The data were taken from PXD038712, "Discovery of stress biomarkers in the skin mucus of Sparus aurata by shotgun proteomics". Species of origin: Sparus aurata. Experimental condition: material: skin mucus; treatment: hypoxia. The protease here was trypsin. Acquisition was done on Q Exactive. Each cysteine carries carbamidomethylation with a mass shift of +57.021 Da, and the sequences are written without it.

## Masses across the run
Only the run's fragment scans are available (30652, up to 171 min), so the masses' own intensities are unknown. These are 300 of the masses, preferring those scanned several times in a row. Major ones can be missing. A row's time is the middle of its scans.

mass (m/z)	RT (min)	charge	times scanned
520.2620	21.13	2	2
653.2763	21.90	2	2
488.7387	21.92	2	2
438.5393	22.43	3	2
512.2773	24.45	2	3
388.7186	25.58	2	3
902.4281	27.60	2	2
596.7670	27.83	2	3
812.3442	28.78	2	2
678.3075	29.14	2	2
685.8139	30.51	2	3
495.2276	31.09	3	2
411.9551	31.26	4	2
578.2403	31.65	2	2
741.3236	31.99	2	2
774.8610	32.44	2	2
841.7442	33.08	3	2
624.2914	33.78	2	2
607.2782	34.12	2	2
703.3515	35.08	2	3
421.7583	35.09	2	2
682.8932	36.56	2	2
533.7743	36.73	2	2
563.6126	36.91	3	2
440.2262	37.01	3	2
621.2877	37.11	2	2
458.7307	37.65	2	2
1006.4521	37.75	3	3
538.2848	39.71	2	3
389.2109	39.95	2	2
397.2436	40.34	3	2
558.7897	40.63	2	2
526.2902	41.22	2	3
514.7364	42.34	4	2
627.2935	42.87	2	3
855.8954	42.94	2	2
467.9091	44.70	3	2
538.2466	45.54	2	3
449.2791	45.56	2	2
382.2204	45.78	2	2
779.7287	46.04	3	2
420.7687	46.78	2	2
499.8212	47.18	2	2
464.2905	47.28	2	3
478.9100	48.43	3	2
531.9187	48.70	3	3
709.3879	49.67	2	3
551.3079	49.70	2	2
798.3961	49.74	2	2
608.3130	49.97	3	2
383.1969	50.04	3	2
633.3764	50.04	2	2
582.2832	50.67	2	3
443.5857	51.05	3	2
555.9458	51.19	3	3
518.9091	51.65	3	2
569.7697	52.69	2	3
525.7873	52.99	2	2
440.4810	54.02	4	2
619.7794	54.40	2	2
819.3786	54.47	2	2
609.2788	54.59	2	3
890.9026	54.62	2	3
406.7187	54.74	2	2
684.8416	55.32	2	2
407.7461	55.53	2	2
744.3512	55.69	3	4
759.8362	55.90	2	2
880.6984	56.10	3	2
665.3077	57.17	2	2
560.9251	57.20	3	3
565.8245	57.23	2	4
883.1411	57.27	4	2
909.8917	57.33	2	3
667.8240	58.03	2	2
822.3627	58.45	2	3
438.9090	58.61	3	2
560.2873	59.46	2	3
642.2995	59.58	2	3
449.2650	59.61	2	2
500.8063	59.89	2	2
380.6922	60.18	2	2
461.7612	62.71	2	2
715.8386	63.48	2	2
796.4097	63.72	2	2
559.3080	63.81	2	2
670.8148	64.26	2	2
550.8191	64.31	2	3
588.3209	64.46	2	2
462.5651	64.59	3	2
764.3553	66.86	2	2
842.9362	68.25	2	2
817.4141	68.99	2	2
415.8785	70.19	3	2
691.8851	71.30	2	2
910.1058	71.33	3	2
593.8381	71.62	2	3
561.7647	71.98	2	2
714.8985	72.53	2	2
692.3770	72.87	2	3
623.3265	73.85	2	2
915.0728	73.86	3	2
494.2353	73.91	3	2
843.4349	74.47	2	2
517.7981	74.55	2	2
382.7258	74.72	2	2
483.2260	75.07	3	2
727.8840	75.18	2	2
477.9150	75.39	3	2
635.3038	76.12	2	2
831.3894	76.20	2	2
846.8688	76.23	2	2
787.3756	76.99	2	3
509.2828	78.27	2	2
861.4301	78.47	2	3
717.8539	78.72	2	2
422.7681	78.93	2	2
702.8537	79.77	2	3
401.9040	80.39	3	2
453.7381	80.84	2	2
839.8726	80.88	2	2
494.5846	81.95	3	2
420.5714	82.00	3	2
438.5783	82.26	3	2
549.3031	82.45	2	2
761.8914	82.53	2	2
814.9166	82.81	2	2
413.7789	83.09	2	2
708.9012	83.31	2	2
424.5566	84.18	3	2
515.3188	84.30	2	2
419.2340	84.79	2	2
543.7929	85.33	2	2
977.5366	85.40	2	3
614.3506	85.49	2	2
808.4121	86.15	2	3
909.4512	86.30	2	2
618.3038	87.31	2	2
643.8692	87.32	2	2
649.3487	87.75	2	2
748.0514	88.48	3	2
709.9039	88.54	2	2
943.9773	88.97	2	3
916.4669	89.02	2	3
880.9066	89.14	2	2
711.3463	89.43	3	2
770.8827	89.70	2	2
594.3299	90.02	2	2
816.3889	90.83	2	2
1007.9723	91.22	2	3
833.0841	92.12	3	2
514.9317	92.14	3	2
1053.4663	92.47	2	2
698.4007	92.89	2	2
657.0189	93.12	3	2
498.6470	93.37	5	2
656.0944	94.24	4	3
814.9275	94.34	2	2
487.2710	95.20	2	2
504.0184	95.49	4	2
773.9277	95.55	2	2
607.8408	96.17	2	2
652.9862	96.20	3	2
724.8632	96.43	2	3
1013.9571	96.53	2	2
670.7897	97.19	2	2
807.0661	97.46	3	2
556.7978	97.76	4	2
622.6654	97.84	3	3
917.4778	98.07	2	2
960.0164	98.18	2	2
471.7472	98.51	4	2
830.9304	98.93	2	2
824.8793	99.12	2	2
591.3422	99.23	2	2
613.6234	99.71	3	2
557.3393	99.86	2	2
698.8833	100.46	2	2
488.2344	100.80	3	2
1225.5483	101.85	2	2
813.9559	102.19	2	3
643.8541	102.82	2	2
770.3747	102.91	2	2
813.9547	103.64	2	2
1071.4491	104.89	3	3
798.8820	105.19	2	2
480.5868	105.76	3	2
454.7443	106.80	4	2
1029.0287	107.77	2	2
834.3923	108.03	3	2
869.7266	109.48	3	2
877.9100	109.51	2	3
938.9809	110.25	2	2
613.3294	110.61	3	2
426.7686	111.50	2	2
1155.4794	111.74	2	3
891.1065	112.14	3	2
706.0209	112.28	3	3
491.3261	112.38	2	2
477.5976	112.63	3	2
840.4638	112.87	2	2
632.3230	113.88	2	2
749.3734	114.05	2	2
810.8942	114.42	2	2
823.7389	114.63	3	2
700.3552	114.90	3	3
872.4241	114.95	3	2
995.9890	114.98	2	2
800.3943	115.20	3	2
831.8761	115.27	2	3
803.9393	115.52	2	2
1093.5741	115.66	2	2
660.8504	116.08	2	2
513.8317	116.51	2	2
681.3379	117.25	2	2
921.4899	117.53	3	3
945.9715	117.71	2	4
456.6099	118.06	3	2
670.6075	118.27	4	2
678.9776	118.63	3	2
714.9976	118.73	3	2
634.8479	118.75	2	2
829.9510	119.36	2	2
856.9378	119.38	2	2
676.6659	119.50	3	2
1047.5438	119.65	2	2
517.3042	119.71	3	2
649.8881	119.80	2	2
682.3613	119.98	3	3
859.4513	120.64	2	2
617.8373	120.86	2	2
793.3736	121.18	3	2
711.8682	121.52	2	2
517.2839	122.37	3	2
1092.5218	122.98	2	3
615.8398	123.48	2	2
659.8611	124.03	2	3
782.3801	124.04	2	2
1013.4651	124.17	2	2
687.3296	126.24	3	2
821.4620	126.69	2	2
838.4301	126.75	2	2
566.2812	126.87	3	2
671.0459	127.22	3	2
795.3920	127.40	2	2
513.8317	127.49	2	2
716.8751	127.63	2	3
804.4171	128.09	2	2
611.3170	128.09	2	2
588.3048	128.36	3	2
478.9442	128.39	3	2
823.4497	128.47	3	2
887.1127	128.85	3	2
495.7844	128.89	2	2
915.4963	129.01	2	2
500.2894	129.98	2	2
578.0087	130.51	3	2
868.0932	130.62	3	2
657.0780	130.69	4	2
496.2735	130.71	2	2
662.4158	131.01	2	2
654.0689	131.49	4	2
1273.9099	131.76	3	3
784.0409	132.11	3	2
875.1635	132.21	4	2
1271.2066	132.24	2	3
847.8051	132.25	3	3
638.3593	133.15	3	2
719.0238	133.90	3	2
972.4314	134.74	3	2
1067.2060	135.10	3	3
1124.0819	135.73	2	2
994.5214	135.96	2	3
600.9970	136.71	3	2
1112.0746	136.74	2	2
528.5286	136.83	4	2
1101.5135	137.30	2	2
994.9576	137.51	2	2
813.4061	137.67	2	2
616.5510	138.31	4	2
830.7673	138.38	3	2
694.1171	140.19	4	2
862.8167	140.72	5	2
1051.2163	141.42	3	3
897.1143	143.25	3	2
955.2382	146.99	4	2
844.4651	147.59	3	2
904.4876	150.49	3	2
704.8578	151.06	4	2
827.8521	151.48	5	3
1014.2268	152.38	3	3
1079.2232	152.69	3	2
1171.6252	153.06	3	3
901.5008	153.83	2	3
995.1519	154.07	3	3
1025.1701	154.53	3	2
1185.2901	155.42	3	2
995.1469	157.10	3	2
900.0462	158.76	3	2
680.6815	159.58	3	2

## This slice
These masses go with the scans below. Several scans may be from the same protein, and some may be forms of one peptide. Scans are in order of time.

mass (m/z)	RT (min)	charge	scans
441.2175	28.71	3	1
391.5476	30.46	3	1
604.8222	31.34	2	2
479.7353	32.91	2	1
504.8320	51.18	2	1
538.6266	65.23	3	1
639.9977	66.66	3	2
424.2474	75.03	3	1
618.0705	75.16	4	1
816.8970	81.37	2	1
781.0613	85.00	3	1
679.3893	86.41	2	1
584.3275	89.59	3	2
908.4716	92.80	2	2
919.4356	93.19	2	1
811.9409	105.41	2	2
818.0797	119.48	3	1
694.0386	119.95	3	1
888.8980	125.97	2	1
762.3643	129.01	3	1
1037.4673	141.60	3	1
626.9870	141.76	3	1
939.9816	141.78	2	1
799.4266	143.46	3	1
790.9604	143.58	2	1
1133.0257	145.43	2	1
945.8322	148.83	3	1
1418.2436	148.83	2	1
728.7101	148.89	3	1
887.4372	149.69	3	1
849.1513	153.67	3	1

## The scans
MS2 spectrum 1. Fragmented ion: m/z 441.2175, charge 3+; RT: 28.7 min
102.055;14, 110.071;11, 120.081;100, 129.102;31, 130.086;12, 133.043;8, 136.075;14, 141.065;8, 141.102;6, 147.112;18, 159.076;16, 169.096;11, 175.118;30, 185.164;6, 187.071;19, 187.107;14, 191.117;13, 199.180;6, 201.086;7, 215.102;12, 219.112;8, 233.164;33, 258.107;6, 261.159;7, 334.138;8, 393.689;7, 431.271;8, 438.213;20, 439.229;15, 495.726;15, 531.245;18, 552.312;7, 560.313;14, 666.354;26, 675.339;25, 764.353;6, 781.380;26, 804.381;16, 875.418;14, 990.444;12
Fragment assignments: {"immonium F": 120.081, "a2": 233.164, "y1": 175.118, "y5": 675.339, "y7++": 438.213, "internal-AD": 187.071, "y9++": 531.245, "y6": 804.381, "internal-AD-CO": 159.076, "y8++": 495.726, "y4": 560.313, "immonium E": 102.055, "y7": 875.418, "internal-FA-CO": 191.117, "y8": 990.444, "internal-FAD": 334.138, "y3": 431.271, "internal-FA": 219.112, "b2": 261.159, "y6-H2O++": 393.689, "internal-AE": 201.086, "internal-EQ": 258.107}
Best candidate: LFADAEDEQKR
P(correct): 0.99
Protein: Vesicle-fusing ATPase (NSF, A0A671XHF0)

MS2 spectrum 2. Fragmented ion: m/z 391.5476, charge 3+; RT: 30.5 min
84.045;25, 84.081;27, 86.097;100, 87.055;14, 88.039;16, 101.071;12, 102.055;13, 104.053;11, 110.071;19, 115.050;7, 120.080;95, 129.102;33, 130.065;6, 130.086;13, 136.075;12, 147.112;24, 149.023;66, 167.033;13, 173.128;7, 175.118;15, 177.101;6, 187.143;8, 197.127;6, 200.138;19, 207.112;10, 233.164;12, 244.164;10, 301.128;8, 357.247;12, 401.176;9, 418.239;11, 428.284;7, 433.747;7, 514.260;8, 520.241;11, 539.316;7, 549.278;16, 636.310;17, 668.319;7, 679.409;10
Fragment assignments: {"immonium L/I": 86.097, "y1-H2O": 129.102, "immonium K-NH3": 84.081, "immonium E-H2O": 84.045, "y1": 147.112, "y2-H2O": 200.138, "a1": 88.039, "immonium E": 102.055, "y1-NH3": 130.086, "immonium Q": 101.071, "b3": 401.176, "b4": 514.260}
Best candidate: DRELAEIQAK
P(correct): 0.90
Protein: Lamin B1 (LMNB1, A0A671VN47)

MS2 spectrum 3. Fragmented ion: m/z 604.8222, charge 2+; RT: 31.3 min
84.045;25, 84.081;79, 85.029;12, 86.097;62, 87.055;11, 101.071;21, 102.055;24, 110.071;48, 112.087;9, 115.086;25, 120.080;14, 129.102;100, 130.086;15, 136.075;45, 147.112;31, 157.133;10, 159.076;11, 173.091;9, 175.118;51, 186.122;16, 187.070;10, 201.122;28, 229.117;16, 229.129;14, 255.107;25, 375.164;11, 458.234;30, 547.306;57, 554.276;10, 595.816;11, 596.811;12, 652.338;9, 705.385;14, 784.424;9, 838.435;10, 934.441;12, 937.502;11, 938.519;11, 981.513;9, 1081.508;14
Fragment assignments: {"y9++": 547.306, "y1": 175.118, "immonium Y": 136.075, "b4": 458.234, "b2-NH3": 255.107, "immonium Q-NH3": 84.045, "immonium Q": 101.071, "y8": 937.502, "prec-H2O++": 595.816, "y7": 838.435, "y5": 652.338, "b7": 784.424, "immonium R-NH3": 112.087}
Best candidate: DRVSVVQYSR
P(correct): 0.99
Protein: Collagen type VI alpha 3 chain (COL6A3, A0A671VCD1)

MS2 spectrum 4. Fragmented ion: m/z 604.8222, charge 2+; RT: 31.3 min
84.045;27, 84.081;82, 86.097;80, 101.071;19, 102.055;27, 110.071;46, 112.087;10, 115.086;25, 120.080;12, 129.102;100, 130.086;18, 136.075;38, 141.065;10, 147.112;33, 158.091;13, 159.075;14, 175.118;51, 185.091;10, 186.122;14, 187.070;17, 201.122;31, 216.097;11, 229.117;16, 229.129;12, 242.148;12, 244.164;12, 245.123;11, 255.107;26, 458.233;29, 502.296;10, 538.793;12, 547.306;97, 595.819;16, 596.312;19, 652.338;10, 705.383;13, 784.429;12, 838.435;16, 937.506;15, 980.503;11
Same precursor as scan 3 and at about the same time. The peaks in common include that scan's b4, b7, y1, y5, y7, y8 and y9++.
Fragment assignments: {"y9++": 547.306, "y1": 175.118, "immonium Y": 136.075, "b4": 458.233, "immonium Q-NH3": 84.045, "b2-NH3": 255.107, "immonium Q": 101.071, "prec-NH3++": 596.312, "prec-H2O++": 595.819, "y7": 838.435, "y8": 937.506, "y1-NH3": 158.091, "b7": 784.429, "y9-NH3++": 538.793, "y2-NH3": 245.123, "y5": 652.338, "immonium R-NH3": 112.087}
Best candidate: DRVSVVQYSR
P(correct): 0.99
Protein: Collagen type VI alpha 3 chain (COL6A3, A0A671VCD1)

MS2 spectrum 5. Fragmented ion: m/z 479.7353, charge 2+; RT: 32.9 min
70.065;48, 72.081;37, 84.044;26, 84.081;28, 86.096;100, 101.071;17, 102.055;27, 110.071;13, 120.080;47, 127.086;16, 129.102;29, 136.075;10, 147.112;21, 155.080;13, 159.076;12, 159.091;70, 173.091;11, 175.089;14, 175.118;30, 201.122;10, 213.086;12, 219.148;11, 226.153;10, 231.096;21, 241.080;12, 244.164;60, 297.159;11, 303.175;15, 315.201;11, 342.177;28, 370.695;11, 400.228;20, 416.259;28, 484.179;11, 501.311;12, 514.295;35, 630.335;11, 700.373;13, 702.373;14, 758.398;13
Fragment assignments: {"immonium W": 159.091, "y2": 244.164, "immonium P": 70.065, "y6": 514.295, "y1-H2O": 129.102, "y7-NH3++": 342.177, "immonium K-NH3": 84.081, "a1": 102.055, "immonium E-H2O": 84.044, "y1": 147.112, "a2": 231.096, "y7": 700.373, "b2-H2O": 241.080, "y3": 315.201, "b4-H2O": 484.179, "y2-H2O": 226.153}
Best candidate: EEWGAAAPK
P(correct): 0.99
Protein: Peptidoglycan recognition protein 5 (pglyrp5, A0A671V1U8)

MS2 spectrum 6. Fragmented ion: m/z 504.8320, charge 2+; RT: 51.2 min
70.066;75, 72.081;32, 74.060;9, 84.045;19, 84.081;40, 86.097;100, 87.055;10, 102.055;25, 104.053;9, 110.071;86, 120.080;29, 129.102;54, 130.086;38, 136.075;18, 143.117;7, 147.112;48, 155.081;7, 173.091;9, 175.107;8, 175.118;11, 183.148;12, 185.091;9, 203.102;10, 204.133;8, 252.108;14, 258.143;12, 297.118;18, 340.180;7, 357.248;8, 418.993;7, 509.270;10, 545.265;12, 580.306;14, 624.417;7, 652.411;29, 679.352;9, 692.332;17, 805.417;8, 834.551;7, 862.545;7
Fragment assignments: none made
Best candidate: not identified

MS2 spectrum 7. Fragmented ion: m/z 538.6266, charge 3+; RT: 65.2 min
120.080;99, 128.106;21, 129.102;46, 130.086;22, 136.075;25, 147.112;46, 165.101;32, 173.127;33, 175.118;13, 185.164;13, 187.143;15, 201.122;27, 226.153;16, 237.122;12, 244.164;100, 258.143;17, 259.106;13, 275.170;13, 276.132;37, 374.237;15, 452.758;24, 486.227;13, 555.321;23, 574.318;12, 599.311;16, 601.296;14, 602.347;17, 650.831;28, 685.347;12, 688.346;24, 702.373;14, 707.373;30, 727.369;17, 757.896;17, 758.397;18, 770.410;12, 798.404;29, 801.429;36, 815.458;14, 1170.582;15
Fragment assignments: {"y2": 244.164, "y1": 147.112, "y1-H2O": 129.102, "a2": 173.127, "y13++": 707.373, "y12++": 650.831, "b2": 201.122, "y1-NH3": 130.086, "y14++ isotope": 758.397, "y14++": 757.896, "y2-H2O": 226.153, "y11++": 601.296}
Best candidate: VTIVSREEWGAAAPK
P(correct): 0.90
Protein: Peptidoglycan recognition protein 5 (pglyrp5, A0A671V1U8)
Apparently also in the isolation window: EREAIQAIQAEVQK [z=3] - y2 275.170, y3 374.237, b4 486.227, y5 574.318, b5 599.311, y6 702.373, b6 727.369, b7 798.404, y7 815.458

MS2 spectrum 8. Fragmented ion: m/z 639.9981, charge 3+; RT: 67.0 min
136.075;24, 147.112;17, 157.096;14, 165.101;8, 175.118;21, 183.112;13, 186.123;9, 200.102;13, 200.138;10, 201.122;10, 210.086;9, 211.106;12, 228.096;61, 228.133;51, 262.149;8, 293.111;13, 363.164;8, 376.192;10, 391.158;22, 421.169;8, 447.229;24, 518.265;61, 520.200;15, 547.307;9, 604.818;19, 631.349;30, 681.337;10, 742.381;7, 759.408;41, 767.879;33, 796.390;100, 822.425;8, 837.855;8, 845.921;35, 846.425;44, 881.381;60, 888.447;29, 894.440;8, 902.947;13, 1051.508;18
Fragment assignments: {"y14++": 796.390, "b2": 228.133, "y15++ isotope": 846.425, "y15++": 845.921, "y13++": 767.879, "immonium Y": 136.075, "y1": 175.118, "y10++": 604.818, "y16++": 902.947, "b2-NH3": 211.106, "a2": 200.138, "y9++": 547.307, "y16-NH3++": 894.440, "y2": 262.149}
Best candidate: LNVGPNDDRVSVVQYSR
P(correct): 0.99
Protein: Collagen type VI alpha 3 chain (COL6A3, A0A671VCD1)

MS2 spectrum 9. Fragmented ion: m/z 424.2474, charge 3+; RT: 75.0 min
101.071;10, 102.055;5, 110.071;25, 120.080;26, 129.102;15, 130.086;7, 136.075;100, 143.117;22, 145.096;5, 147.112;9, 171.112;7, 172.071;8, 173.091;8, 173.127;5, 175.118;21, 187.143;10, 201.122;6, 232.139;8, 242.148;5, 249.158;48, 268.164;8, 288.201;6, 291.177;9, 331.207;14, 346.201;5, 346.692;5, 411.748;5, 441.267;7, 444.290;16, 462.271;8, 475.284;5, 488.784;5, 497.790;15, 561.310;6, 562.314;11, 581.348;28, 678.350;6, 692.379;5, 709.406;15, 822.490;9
Fragment assignments: {"immonium Y": 136.075, "a2": 249.158, "y5": 581.348, "immonium H": 110.071, "y1": 175.118, "y4": 444.290, "y6": 709.406, "y9++": 497.790, "y3": 331.207, "immonium Q": 101.071, "y7": 822.490, "y5++": 291.177, "y2": 232.139, "internal-AT": 173.091, "y8++": 462.271, "internal-LQ": 242.148, "y6-NH3": 692.379, "y9-H2O++": 488.784, "internal-AT-CO": 145.096, "y6-NH3++": 346.692, "y7++": 411.748}
Best candidate: YIATLQHIVGR
P(correct): 0.99
Protein: Prolyl endopeptidase (PREP, A0A671WEK2)

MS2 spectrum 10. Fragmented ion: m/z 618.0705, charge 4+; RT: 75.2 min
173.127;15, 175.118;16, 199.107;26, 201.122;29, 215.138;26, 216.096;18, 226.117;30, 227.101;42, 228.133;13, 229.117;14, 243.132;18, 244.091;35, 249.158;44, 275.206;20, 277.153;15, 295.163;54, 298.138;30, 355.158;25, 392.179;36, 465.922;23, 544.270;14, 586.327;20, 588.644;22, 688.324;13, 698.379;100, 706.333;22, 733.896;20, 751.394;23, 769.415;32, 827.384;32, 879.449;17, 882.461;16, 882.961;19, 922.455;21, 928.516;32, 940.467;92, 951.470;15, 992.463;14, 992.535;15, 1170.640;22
Fragment assignments: {"y13++": 698.379, "a2": 249.158, "b3": 392.179, "y15++": 769.415, "y9": 928.516, "internal-PEA": 298.138, "internal-PQE": 355.158, "y13+++": 465.922, "y11": 1170.640, "b6": 706.333, "y17+++": 588.644, "y2": 275.206, "y14++": 733.896, "y17++ isotope": 882.961, "y17++": 882.461, "b2": 277.153, "b6-H2O": 688.324}
Best candidate: IYDLSNPEAAPQEISGHTSAIKK
P(correct): 0.90
Protein: Serine-threonine kinase receptor-associated protein (STRAP, A0A671V5K3)

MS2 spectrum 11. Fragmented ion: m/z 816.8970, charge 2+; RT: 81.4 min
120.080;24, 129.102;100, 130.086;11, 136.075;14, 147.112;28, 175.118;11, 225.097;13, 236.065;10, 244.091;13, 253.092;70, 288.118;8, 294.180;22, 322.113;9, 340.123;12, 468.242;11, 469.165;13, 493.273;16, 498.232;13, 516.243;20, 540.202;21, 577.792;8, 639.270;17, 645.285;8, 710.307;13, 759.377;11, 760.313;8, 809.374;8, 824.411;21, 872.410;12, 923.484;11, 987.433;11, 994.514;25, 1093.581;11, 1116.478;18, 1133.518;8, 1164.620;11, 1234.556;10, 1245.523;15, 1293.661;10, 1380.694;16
Fragment assignments: {"y1-H2O": 129.102, "b2": 253.092, "y1": 147.112, "y10": 994.514, "immonium F": 120.080, "y2": 294.180, "b5": 540.202, "y8": 824.411, "b6": 639.270, "y14": 1380.694, "a2": 225.097, "b7": 710.307, "b4": 469.165, "b3": 340.123, "y4": 468.242, "y12": 1164.620, "y15++": 759.377, "y11": 1093.581, "y1-NH3": 130.086, "y9": 923.484, "y13": 1293.661, "b13-H2O": 1234.556, "b3-H2O": 322.113, "internal-SEA": 288.118, "b8": 809.374}
Best candidate: DHSEAVAVGAVESSFK
P(correct): 0.99
Protein: Pyruvate kinase (PKM, A0A671VT28)

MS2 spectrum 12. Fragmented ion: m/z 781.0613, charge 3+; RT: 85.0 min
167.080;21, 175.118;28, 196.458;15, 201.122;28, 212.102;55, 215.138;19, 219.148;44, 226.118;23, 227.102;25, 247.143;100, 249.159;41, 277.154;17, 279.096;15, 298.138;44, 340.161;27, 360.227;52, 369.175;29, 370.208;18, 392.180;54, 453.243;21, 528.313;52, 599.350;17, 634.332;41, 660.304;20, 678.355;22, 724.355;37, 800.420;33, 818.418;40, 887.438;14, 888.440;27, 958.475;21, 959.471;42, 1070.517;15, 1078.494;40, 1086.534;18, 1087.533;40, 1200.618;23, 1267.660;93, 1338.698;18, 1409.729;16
Against scan 10, this peptide measures about 128.09 Da lighter. Recurring here: that scan's b2 and b3. Moved by the same mass, divided by the ion's charge: scan 10's y9 to 800.420 (y8 here), y13++ to 634.332 (y12++ here), y17++ to 818.418 (y16++ here).
Fragment assignments: {"y12": 1267.660, "b3": 392.180, "internal-PEA": 298.138, "a2": 249.159, "y12++": 634.332, "y16++": 818.418, "y8": 800.420, "internal-PEAA": 369.175, "y4-NH3++": 201.122, "y13": 1338.698, "b2": 277.154, "y14": 1409.729}
Best candidate: IYDLSNPEAAPQEISGHTSAIK
P(correct): 0.90
Protein: Serine-threonine kinase receptor-associated protein (STRAP, A0A671V5K3)

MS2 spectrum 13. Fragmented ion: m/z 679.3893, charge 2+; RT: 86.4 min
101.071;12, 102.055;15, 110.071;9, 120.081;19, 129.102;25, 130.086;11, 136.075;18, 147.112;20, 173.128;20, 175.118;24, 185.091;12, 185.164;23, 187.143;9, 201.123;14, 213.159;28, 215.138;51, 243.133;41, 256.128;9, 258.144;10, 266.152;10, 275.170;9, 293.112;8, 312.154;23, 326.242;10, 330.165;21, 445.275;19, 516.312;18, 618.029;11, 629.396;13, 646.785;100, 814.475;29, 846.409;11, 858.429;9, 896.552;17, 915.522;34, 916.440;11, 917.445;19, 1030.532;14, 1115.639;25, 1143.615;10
Fragment assignments: {"a2": 215.138, "b2": 243.133, "y9": 915.522, "y8": 814.475, "y11": 1115.639, "y1-H2O": 129.102, "b3-H2O": 312.154, "b3": 330.165, "internal-SL-CO": 173.128, "y1": 147.112, "y4": 445.275, "y5": 516.312, "immonium E": 102.055, "internal-SL": 201.123, "y6": 629.396, "immonium Q": 101.071, "y1-NH3": 130.086, "y2-NH3": 258.144, "y2": 275.170}
Best candidate: IESLTGQLAGLQK
P(correct): 0.99
Protein: Lamin B1 (LMNB1, A0A671VN47)

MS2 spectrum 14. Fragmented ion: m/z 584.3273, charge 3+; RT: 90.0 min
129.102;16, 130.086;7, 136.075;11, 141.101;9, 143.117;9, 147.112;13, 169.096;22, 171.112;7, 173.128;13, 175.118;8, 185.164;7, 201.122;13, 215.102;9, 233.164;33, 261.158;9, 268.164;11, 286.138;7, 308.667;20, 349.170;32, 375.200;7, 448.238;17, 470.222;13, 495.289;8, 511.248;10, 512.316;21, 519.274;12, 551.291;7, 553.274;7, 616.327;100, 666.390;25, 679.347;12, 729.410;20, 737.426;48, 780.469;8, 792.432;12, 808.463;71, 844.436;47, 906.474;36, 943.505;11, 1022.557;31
Fragment assignments: {"y6": 616.327, "b9": 808.463, "b8": 737.426, "y8": 844.436, "y3": 349.170, "b11": 1022.557, "b7": 666.390, "b2-NH3": 169.096, "b5": 512.316, "y7": 729.410, "y6++": 308.667, "y4": 448.238, "y1-H2O": 129.102, "internal-PAVSD": 470.222, "y1": 147.112, "y5": 519.274, "y9": 943.505, "b3-NH3": 268.164, "internal-PGAAVD": 511.248, "internal-VD": 215.102, "internal-AV-CO": 143.117, "b5-NH3": 495.289, "a9": 780.469, "internal-AVD": 286.138, "y1-NH3": 130.086, "internal-AV": 171.112}
Best candidate: KGVNLPGAAVDLPAVSDK
P(correct): 0.99
Protein: Pyruvate kinase (PKM, A0A671VT28)

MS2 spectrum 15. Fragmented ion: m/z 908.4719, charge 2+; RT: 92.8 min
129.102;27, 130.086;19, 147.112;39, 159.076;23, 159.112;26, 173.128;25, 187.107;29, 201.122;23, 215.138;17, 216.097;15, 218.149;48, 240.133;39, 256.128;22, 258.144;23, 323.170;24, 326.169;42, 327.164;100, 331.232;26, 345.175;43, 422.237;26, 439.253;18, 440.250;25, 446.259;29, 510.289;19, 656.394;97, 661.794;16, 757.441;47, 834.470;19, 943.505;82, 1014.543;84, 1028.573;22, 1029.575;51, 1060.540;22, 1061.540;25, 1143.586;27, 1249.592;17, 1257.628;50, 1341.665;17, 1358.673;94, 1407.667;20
Fragment assignments: {"b4-H2O": 327.164, "y6": 656.394, "y13": 1358.673, "y10": 1014.543, "y9": 943.505, "y12": 1257.628, "y2": 218.149, "y7": 757.441, "b4": 345.175, "internal-PLD": 326.169, "b3-H2O": 240.133, "y1": 147.112, "y4": 446.259, "internal-SV": 187.107, "y1-H2O": 129.102, "y11": 1143.586, "internal-SV-CO": 159.112, "y3": 331.232, "b5-H2O": 440.250, "b3": 258.144, "b2": 159.076, "y2-NH3": 201.122, "y1-NH3": 130.086, "internal-PLDIA": 510.289, "internal-PLDI": 439.253, "internal-IT": 215.138, "internal-TN": 216.097}
Best candidate: ASVSITNEAGETPLDIAK
P(correct): 0.99
Protein: ArfGAP with SH3 domain, ankyrin repeat and PH domain 2b (asap2b, A0A671VZ50)

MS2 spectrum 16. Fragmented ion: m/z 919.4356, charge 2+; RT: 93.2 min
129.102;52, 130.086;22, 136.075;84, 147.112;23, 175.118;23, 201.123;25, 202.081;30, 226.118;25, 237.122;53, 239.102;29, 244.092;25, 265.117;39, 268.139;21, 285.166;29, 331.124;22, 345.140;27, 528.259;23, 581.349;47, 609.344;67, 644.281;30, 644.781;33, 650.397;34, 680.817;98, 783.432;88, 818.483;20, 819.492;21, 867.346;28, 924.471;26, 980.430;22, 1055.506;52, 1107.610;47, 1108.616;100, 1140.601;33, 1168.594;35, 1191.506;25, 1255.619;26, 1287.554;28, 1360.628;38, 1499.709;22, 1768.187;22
Fragment assignments: {"immonium Y": 136.075, "b5": 609.344, "b9": 1055.506, "a5": 581.349, "b10": 1168.594, "a10": 1140.601, "y2": 239.102, "b2": 285.166, "internal-NET": 345.140, "b8": 924.471, "b11": 1255.619, "b9++": 528.259, "internal-SNE": 331.124, "b2-NH3": 268.139}
Best candidate: QRPQVPSMMISNETYG
P(correct): 0.90
Protein: ArfGAP with SH3 domain, ankyrin repeat and PH domain 2b (asap2b, A0A671VZ50)

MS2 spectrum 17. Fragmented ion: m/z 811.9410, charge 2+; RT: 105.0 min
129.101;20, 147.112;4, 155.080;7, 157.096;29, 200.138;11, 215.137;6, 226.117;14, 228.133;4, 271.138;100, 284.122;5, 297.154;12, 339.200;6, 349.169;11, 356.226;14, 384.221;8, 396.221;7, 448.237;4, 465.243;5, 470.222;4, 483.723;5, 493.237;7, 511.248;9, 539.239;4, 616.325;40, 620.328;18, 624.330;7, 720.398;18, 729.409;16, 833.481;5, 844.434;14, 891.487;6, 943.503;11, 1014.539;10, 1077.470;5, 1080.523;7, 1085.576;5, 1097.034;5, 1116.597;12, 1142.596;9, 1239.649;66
Relative to scan 14, the neutral mass is about 128.09 Da lighter. Shared peaks include that scan's y1, y3, y4, y6, y7, y8 and y9. Moved by the same mass: scan 14's b5 to 384.221 (b4 here).
Fragment assignments: {"b3": 271.138, "y13": 1239.649, "y6": 616.325, "b2": 157.096, "a2": 129.101, "y13++": 620.328, "y7": 729.409, "y8": 844.434, "a4": 356.226, "internal-PGA": 226.117, "internal-PGAA": 297.154, "internal-NL-CO": 200.138, "y3": 349.169, "y9": 943.503, "y10": 1014.539, "internal-PGAAVD": 511.248, "y12": 1142.596, "b4": 384.221, "internal-PG": 155.080, "internal-PGAAV": 396.221, "internal-LPGA": 339.200, "y11": 1085.576, "y4": 448.237, "internal-NL": 228.133, "y1": 147.112, "internal-PAVSD": 470.222}
Best candidate: GVNLPGAAVDLPAVSDK
P(correct): 0.99
Protein: Pyruvate kinase (PKM, A0A671VT28)

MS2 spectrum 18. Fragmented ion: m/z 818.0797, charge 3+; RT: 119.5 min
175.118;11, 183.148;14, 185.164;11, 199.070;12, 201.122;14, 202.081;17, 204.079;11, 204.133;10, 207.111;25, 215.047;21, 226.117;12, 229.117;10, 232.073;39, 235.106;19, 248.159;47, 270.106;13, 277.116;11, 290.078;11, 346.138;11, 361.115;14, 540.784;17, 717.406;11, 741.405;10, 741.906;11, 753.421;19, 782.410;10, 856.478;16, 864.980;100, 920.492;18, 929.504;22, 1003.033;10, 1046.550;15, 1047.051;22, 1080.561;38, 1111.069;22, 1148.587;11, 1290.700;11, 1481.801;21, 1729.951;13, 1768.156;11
Fragment assignments: {"y16++": 864.980, "y2": 248.159, "b2": 232.073, "internal-SF-CO": 207.111, "y19++ isotope": 1047.051, "y17++": 929.504, "y20++": 1111.069, "internal-SF": 235.106, "y17-H2O++": 920.492, "y19++": 1046.550, "b3": 361.115, "internal-SI": 201.122, "internal-CE": 290.078, "internal-FE": 277.116, "a2": 204.079, "y7": 717.406, "internal-LD": 229.117, "y18++": 1003.033}
Best candidate: ACESFEPGSIQYRPIGIALDTK
P(correct): 0.90
Protein: Pyruvate kinase (PKM, A0A671VT28)

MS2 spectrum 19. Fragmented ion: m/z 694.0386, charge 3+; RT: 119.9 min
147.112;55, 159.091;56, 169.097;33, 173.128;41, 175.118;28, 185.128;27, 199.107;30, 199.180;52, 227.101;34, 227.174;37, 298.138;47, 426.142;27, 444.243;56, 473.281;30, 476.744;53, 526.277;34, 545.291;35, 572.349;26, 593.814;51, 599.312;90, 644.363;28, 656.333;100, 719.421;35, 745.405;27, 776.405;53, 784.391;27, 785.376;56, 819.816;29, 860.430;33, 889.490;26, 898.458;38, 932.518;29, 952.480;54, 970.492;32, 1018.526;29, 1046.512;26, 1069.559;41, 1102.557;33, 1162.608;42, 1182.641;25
Fragment assignments: {"y7": 656.333, "y6": 599.312, "y8": 785.376, "y1": 147.112, "b9-H2O": 952.480, "b9-H2O++": 476.744, "b10": 1069.559, "y9": 898.458, "b10-H2O++": 526.277, "b9": 970.492, "b7": 784.391, "b11": 1182.641}
Best candidate: NSDRTPLVSVLLEGPPNSGK
P(correct): 0.90
Protein: Vesicle-fusing ATPase (NSF, A0A671XHF0)

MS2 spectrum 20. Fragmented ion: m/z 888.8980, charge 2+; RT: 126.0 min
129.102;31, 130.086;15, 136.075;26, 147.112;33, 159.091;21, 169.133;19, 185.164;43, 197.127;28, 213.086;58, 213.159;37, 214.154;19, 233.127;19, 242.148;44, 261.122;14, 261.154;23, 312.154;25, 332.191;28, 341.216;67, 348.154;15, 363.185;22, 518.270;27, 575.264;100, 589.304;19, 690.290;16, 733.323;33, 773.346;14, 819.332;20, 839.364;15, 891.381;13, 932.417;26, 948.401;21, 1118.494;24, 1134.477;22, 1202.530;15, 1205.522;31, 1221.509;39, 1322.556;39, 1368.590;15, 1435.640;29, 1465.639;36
Fragment assignments: {"y5": 575.264, "internal-PD": 213.086, "y12": 1465.639, "y12++": 733.323, "y1": 147.112, "y1-H2O": 129.102, "y10": 1205.522, "b2": 197.127, "y8": 932.417, "immonium Y": 136.075, "b3": 312.154, "y9": 1118.494, "y3": 363.185, "immonium W": 159.091, "y7": 819.332, "a2": 169.133, "internal-PY-CO": 233.127, "y6": 690.290, "b10": 1202.530, "internal-PYS": 348.154, "y14++": 839.364, "y11": 1368.590, "y1-NH3": 130.086, "internal-PY": 261.122}
Best candidate: VPDPYSWLEDPDSEK
P(correct): 0.99
Protein: Prolyl endopeptidase (PREP, A0A671WEK2)
Apparently also in the isolation window: VLQLTSWDEDAWANK [z=2] - b2 213.159, y2 261.154, y3 332.191, b3 341.216, y4 518.270, y5 589.304, y8 948.401, y9 1134.477, y10 1221.509, y11 1322.556, y12 1435.640

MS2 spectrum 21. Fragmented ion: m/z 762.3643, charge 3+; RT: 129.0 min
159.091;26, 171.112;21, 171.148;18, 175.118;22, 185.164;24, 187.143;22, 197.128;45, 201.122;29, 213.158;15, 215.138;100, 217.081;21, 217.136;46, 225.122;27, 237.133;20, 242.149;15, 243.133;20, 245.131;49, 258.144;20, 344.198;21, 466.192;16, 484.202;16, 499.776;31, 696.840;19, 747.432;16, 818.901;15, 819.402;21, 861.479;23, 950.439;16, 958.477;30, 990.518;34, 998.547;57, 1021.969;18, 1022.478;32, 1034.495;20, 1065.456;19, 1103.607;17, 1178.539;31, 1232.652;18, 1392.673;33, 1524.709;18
Fragment assignments: {"a2": 215.138, "y10": 990.518, "y13": 1392.673, "y19++ isotope": 1022.478, "b2-H2O": 225.122, "y9": 861.479, "y15++ isotope": 819.402, "internal-IGS": 258.144, "b2": 243.133, "y13++": 696.840, "y12": 1232.652, "y19++": 1021.969, "y11": 1103.607, "y8": 747.432, "b5-H2O": 484.202, "y15++": 818.901}
Best candidate: EIGSDFLMCEIENGGTLGSKK
P(correct): 0.90
Protein: Pyruvate kinase (PKM, A0A671VT28)

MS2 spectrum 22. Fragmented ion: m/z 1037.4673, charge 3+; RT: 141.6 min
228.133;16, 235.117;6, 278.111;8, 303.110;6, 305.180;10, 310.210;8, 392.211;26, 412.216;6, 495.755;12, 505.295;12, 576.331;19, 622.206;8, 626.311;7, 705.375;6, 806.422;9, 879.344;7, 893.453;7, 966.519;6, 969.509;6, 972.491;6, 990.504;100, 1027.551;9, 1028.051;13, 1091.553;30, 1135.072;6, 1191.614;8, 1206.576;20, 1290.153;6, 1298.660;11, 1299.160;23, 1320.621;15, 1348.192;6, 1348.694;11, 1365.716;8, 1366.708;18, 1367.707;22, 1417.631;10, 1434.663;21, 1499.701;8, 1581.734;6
Fragment assignments: {"y10": 990.504, "y11": 1091.553, "y4": 392.211, "y14": 1434.663, "y12": 1206.576, "y6": 576.331, "y13": 1320.621, "y5": 505.295, "y10++": 495.755, "y3": 305.180, "y14-NH3": 1417.631, "y8": 806.422, "b2": 278.111, "b5": 622.206, "y9": 893.453, "b8": 879.344, "y7": 705.375, "y15": 1581.734, "y10-H2O": 972.491}
Best candidate: YNNDDSLGIAFM(ox)GNFNNDTPSTEALSSAK isolated at M+1
P(correct): 0.98
Protein: Peptidoglycan recognition protein 5 (pglyrp5, A0A671V1U8)

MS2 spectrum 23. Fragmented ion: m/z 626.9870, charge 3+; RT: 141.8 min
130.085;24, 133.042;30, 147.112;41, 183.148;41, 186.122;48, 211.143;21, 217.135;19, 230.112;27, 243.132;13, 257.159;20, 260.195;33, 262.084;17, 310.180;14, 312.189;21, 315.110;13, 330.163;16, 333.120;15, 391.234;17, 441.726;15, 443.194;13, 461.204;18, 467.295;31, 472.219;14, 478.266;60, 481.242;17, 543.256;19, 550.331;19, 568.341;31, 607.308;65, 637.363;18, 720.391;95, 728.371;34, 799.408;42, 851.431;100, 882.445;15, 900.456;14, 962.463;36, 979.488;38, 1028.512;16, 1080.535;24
Fragment assignments: {"y7": 851.431, "y6": 720.391, "y5": 607.308, "y4": 478.266, "internal-GK": 186.122, "b8": 799.408, "internal-PI-CO": 183.148, "y1": 147.112, "y8": 979.488, "y8-NH3": 962.463, "b7": 728.371, "y2": 260.195, "b6": 568.341, "b5": 467.295, "immonium C(cam)": 133.042, "internal-TQ": 230.112, "y1-NH3": 130.085, "y9": 1080.535, "internal-PI": 211.143, "internal-PIT": 312.189, "b3": 257.159, "b6-H2O": 550.331, "internal-PITCA": 543.256, "internal-MLES": 461.204, "y3": 391.234, "y8-H2O++": 481.242, "internal-TC": 262.084, "b10": 1028.512, "internal-LES": 330.163, "internal-TCA": 333.120, "b9-H2O": 882.445, "b9-H2O++": 441.726, "internal-PITC": 472.219, "b9": 900.456, "internal-LE": 243.132, "internal-TCA-H2O": 315.110}
Best candidate: AGKPITCATQMLESMIK
P(correct): 0.99
Protein: Pyruvate kinase (PKM, A0A671VT28)

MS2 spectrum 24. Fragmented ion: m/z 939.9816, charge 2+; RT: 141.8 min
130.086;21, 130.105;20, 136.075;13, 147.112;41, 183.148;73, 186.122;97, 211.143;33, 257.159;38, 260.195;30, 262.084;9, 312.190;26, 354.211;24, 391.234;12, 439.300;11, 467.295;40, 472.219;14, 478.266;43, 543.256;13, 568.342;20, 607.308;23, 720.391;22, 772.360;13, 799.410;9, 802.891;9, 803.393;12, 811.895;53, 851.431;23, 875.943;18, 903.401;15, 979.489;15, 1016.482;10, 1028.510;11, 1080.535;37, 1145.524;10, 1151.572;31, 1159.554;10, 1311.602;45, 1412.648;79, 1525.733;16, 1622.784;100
Same neutral mass as scan 23, at another charge and at about the same time. Recurring here: scan 23's y2, y3, y4, y5, y6, y7, y8 and y9.
Fragment assignments: {"y14": 1622.784, "internal-GK": 186.122, "y12": 1412.648, "internal-PI-CO": 183.148, "y14++": 811.895, "y11": 1311.602, "y4": 478.266, "y1": 147.112, "b5": 467.295, "b3": 257.159, "y9": 1080.535, "internal-PI": 211.143, "y10": 1151.572, "y2": 260.195, "internal-PIT": 312.190, "b4": 354.211, "y7": 851.431, "y5": 607.308, "y6": 720.391, "y1-NH3": 130.086, "b6": 568.342, "y15++": 875.943, "y13": 1525.733, "y8": 979.489, "internal-PITC": 472.219, "internal-PITCA": 543.256, "y3": 391.234, "y14-H2O++ isotope": 803.393, "a5": 439.300, "b10": 1028.510, "b11": 1159.554, "b8": 799.410, "y14-H2O++": 802.891, "internal-TC": 262.084}
Best candidate: AGKPITCATQMLESMIK
P(correct): 0.99
Protein: Pyruvate kinase (PKM, A0A671VT28)

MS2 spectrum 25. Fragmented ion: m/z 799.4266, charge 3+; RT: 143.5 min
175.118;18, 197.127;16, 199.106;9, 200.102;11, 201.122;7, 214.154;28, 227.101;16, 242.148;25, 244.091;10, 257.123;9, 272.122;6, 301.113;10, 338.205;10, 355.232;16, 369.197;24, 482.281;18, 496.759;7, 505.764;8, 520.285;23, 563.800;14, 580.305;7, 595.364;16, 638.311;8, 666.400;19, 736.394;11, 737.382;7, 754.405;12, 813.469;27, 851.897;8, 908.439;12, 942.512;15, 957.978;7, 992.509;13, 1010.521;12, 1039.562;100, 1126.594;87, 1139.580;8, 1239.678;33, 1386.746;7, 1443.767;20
Fragment assignments: {"y9": 1039.562, "y10": 1126.594, "y11": 1239.678, "a2": 214.154, "y7": 813.469, "b2": 242.148, "y3": 369.197, "y9++": 520.285, "y13": 1443.767, "y6": 666.400, "y1": 175.118, "y4": 482.281, "b3": 355.232, "y5": 595.364, "internal-PE": 227.101, "y8": 942.512, "y10++": 563.800, "b10-H2O": 992.509, "b10": 1010.521, "b7": 754.405, "internal-AQ": 200.102, "b7-H2O": 736.394, "b3-NH3": 338.205, "internal-QD": 244.091, "internal-QDG": 301.113, "internal-AQG": 257.123, "internal-PE-CO": 199.106, "b11-H2O": 1139.580, "b6-NH3": 638.311, "internal-IS": 201.122, "b7-NH3": 737.382, "y12": 1386.746, "b5-H2O": 580.305, "internal-DGV": 272.122}
Best candidate: QLLQDGVAQGFISPEFALLGHR
P(correct): 0.99
Protein: Peptidoglycan recognition protein 5 (pglyrp5, A0A671V1U8)

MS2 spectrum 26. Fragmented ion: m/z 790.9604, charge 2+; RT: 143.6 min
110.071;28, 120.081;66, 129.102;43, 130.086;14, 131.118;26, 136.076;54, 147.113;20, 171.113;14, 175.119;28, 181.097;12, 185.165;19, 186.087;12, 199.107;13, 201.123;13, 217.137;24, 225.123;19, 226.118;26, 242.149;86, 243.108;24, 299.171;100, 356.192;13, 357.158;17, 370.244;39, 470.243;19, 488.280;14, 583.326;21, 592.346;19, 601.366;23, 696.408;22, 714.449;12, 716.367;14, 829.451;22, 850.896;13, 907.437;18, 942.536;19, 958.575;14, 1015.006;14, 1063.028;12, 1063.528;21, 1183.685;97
Fragment assignments: {"b3": 299.171, "y11": 1183.685, "b2": 242.149, "y1-H2O": 129.102, "y6": 601.366, "internal-PQMLIL": 696.408, "internal-PQMLI": 583.326, "y1": 147.113, "b2-NH3": 225.123, "y11++": 592.346, "internal-PQML": 470.243, "internal-PQM": 357.158, "y1-NH3": 130.086, "y9": 958.575, "y5": 488.280, "y7": 714.449}
Best candidate: LQGVPQMLILLNGGK
P(correct): 0.99
Protein: Collagen type VI alpha 3 chain (COL6A3, A0A671VCD1)

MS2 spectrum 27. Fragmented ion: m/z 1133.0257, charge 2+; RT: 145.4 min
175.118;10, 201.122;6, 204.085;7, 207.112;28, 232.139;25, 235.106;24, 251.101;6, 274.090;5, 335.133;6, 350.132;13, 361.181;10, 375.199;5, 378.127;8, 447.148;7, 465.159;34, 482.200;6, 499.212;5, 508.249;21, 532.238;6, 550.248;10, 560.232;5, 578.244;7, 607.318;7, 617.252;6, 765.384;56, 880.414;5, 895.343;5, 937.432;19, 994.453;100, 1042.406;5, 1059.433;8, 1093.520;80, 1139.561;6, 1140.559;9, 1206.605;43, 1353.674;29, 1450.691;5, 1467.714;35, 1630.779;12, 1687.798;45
Fragment assignments: {"y10": 994.453, "y11": 1093.520, "y7": 765.384, "y16": 1687.798, "y12": 1206.605, "y14": 1467.714, "b4": 465.159, "y13": 1353.674, "a2": 207.112, "y2": 232.139, "b2": 235.106, "y4": 508.249, "y9": 937.432, "b3": 350.132, "y15": 1630.779, "a5": 550.248, "y3": 361.181, "y1": 175.118, "b9": 1059.433, "internal-FDD": 378.127, "b4-H2O": 447.148, "y5": 607.318, "b5": 578.244, "internal-GYNF": 482.200, "internal-GYN": 335.133, "internal-TV": 201.122, "b6-H2O": 617.252, "b8-NH3": 895.343, "y8": 880.414, "b5-H2O": 560.232, "y14-NH3": 1450.691, "internal-NFI": 375.199, "b9-NH3": 1042.406}
Best candidate: SFDDIGYNFIVGGDGTVFEGR
P(correct): 0.99
Protein: Peptidoglycan recognition protein 5 (pglyrp5, A0A671V1U8)

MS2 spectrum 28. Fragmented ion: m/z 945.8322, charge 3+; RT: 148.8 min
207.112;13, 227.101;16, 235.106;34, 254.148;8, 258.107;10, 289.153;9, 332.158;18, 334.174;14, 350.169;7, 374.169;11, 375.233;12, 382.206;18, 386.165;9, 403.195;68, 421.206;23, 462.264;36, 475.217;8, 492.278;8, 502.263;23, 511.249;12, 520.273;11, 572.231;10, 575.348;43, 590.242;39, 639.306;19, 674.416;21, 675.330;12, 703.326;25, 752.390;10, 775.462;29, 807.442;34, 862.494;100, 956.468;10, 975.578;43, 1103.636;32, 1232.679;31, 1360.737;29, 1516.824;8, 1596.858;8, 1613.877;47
Fragment assignments: {"y8": 862.494, "b4-H2O": 403.195, "y15": 1613.877, "y9": 975.578, "y5": 575.348, "internal-PEFTD": 590.242, "y4": 462.264, "y15++": 807.442, "b2": 235.106, "y10": 1103.636, "y11": 1232.679, "y12": 1360.737, "y7": 775.462, "internal-PEFTDL": 703.326, "b4": 421.206, "b5-H2O": 502.263, "y6": 674.416, "internal-PGVQEQ": 639.306, "internal-PGVQ": 382.206, "internal-PE": 227.101, "b3": 334.174, "a2": 207.112, "internal-PGVQE": 511.249, "y3": 375.233, "internal-PEF": 374.169, "b5": 520.273, "internal-QE": 258.107, "internal-QEQ": 386.165, "internal-PEFT": 475.217, "a5": 492.278, "y15-NH3": 1596.858, "internal-PGV": 254.148, "y14": 1516.824}
Best candidate: YAVSVPEFTDLPGVQEQLSTVLSTVR
P(correct): 0.99
Protein: Collagen type VI alpha 3 chain (COL6A3, A0A671VCD1)

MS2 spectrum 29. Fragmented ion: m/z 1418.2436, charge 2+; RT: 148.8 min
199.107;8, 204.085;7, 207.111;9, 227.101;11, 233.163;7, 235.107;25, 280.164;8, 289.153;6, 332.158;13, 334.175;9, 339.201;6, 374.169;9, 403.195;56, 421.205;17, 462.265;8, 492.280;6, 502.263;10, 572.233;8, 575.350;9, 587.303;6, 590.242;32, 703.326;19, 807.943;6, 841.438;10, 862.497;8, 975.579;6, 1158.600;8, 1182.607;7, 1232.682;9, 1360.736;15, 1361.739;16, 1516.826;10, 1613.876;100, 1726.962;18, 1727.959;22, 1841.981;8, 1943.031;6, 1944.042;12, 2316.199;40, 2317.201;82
The same neutral mass as scan 28, at another charge and at about the same time. Shared peaks include scan 28's y4, y5, y8, y9, y11, y12, y14 and y15.
Fragment assignments: {"y15": 1613.876, "y21 isotope": 2317.201, "b4-H2O": 403.195, "y21": 2316.199, "internal-PEFTD": 590.242, "b2": 235.107, "y16 isotope": 1727.959, "internal-PEFTDL": 703.326, "y16": 1726.962, "b4": 421.205, "y12 isotope": 1361.739, "y12": 1360.736, "y18 isotope": 1944.042, "internal-PE": 227.101, "b5-H2O": 502.263, "y14": 1516.826, "b3": 334.175, "a2": 207.111, "internal-PEF": 374.169, "y11": 1232.682, "y5": 575.350, "y17": 1841.981, "y21++": 1158.600, "internal-PE-CO": 199.107, "y8": 862.497, "y4": 462.265, "y18": 1943.031, "y9": 975.579}
Best candidate: YAVSVPEFTDLPGVQEQLSTVLSTVR
P(correct): 0.99
Protein: Collagen type VI alpha 3 chain (COL6A3, A0A671VCD1)

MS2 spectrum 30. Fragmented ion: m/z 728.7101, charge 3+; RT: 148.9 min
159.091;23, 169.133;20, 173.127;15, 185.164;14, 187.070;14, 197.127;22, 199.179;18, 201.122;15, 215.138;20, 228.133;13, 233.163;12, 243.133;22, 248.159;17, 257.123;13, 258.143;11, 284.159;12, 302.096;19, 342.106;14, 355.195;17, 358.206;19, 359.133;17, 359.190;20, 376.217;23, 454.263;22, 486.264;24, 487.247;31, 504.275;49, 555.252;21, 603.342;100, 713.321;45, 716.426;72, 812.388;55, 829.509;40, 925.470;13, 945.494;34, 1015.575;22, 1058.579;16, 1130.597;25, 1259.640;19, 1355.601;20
Fragment assignments: {"y5": 603.342, "y6": 716.426, "b8": 812.388, "y4": 504.275, "b7": 713.321, "y7": 829.509, "y4-NH3": 487.247, "y10": 1130.597, "y4-H2O": 486.264, "y3": 376.217, "immonium W": 159.091, "internal-PV": 197.127, "internal-PVSAV": 454.263, "internal-LE": 243.133, "y9": 1015.575, "b5": 555.252, "b13": 1355.601, "internal-PV-CO": 169.133, "internal-LE-CO": 215.138, "y3-NH3": 359.190, "internal-EDG": 302.096, "y11": 1259.640, "y3-H2O": 358.206, "b3": 359.133, "internal-PVSA": 355.195, "y2": 248.159, "internal-GE": 187.070, "internal-VQ": 228.133, "b9": 925.470, "internal-QQ": 257.123, "internal-PVS": 284.159, "internal-VSA": 258.143}
Best candidate: WGDPVSAVLEDGELLVQQTK
P(correct): 0.99
Protein: Vesicle-fusing ATPase (NSF, A0A671XHF0)

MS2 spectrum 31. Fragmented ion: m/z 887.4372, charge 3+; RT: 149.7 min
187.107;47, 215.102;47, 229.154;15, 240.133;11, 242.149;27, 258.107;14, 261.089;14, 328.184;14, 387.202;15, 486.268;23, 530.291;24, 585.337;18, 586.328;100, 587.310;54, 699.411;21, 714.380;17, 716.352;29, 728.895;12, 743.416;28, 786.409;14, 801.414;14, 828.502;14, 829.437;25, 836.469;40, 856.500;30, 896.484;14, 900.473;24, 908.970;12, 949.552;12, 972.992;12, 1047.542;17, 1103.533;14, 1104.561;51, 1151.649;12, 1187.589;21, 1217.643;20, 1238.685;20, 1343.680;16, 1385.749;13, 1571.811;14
Fragment assignments: {"y5": 586.328, "a2": 187.107, "b2": 215.102, "y7": 836.469, "internal-LQ": 242.149, "y6": 699.411, "y11": 1238.685, "internal-EM": 261.089, "b3": 328.184, "y14++": 786.409, "internal-QE": 258.107, "y14": 1571.811, "y12": 1385.749, "y10": 1151.649, "y8": 949.552, "y13++": 728.895, "y17++": 972.992}
Best candidate: DVLQEMEMLDAFSTTIHIPNISR
P(correct): 0.99
Protein: Vesicle-fusing ATPase (NSF, A0A671XHF0)

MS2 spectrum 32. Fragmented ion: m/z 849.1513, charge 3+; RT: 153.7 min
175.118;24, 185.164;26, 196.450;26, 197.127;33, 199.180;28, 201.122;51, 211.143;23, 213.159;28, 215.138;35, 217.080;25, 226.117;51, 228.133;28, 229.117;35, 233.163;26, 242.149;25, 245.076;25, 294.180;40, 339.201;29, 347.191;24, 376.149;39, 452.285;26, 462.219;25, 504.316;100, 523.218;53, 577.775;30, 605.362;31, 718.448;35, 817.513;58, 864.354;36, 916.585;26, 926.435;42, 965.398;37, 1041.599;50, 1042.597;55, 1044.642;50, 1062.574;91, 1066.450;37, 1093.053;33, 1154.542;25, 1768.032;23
Fragment assignments: {"y4": 504.316, "y7": 817.513, "y10": 1044.642, "y2": 294.180, "y6": 718.448, "y5": 605.362, "internal-LPQ": 339.201, "internal-GAV": 228.133, "b2": 213.159, "y8": 916.585, "a2": 185.164, "internal-LPQL": 452.285}
Best candidate: VLPQLLTAFEFGNAGAVVLTPLFK
P(correct): 0.90
Protein: N-terminal kinase-like protein (SCYL1, A0A671WZ42)

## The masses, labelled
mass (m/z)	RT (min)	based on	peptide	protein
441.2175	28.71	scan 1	LFADAEDEQKR	NSF
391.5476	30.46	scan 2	DRELAEIQAK	LMNB1
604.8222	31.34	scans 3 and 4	DRVSVVQYSR	COL6A3
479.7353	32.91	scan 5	EEWGAAAPK	pglyrp5
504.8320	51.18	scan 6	unknown	-
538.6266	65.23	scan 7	VTIVSREEWGAAAPK	pglyrp5
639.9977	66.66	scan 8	LNVGPNDDRVSVVQYSR	COL6A3
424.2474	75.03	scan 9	YIATLQHIVGR	PREP
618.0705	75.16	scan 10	IYDLSNPEAAPQEISGHTSAIKK	STRAP
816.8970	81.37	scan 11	DHSEAVAVGAVESSFK	PKM
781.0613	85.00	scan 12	IYDLSNPEAAPQEISGHTSAIK	STRAP
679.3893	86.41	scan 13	IESLTGQLAGLQK	LMNB1
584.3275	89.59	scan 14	KGVNLPGAAVDLPAVSDK	PKM
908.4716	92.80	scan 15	ASVSITNEAGETPLDIAK	asap2b
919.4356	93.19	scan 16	QRPQVPSMMISNETYG	asap2b
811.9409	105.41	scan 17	GVNLPGAAVDLPAVSDK	PKM
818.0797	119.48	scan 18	ACESFEPGSIQYRPIGIALDTK	PKM
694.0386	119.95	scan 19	NSDRTPLVSVLLEGPPNSGK	NSF
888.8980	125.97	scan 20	VPDPYSWLEDPDSEK	PREP
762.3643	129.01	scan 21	EIGSDFLMCEIENGGTLGSKK	PKM
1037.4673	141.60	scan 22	YNNDDSLGIAFM(ox)GNFNNDTPSTEALSSAK isolated at M+1	pglyrp5
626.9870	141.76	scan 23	AGKPITCATQMLESMIK	PKM
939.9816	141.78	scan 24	AGKPITCATQMLESMIK	PKM
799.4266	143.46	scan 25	QLLQDGVAQGFISPEFALLGHR	pglyrp5
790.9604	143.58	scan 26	LQGVPQMLILLNGGK	COL6A3
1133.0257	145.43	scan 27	SFDDIGYNFIVGGDGTVFEGR	pglyrp5
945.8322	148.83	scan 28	YAVSVPEFTDLPGVQEQLSTVLSTVR	COL6A3
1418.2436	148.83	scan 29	YAVSVPEFTDLPGVQEQLSTVLSTVR	COL6A3
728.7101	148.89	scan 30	WGDPVSAVLEDGELLVQQTK	NSF
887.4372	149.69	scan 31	DVLQEMEMLDAFSTTIHIPNISR	NSF
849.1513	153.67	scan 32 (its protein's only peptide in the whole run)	VLPQLLTAFEFGNAGAVVLTPLFK	SCYL1 (rests on one peptide)

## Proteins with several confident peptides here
- Scans 1, 19, 30 and 31: 4 peptides of Vesicle-fusing ATPase (NSF, A0A671XHF0). These scans cover residues 298-308, 503-542 and 643-665 of its 745 residues.
- Scans 2 and 13: 2 peptides of Lamin B1 (LMNB1, A0A671VN47). These scans cover residues 300-312 and 343-352 of its 587 residues.
- Scans 3, 4, 8, 26, 28 and 29: 4 peptides of Collagen type VI alpha 3 chain (COL6A3, A0A671VCD1). These scans cover residues 67-83, 138-152 and 193-218 of its 2789 residues.
- Scans 5, 7, 22, 25 and 27: 5 peptides of Peptidoglycan recognition protein 5 (pglyrp5, A0A671V1U8). These scans cover residues 5-19, 64-84 and 95-145 of its 168 residues.
- Scans 9 and 20: 2 peptides of Prolyl endopeptidase (PREP, A0A671WEK2). These scans cover residues 55-69 and 683-693 of its 741 residues.
- Scans 10 and 12: 2 peptides of Serine-threonine kinase receptor-associated protein (STRAP, A0A671V5K3). These scans cover residues 135-157 of its 341 residues.
- Scans 11, 14, 17, 18, 21, 23 and 24: 6 peptides of Pyruvate kinase (PKM, A0A671VT28). These scans cover residues 116-137, 209-246, 342-358 and 429-444 of its 553 residues.
- Scans 15 and 16: 2 peptides of ArfGAP with SH3 domain, ankyrin repeat and PH domain 2b (asap2b, A0A671VZ50). These scans cover residues 645-662 and 748-763 of its 1019 residues.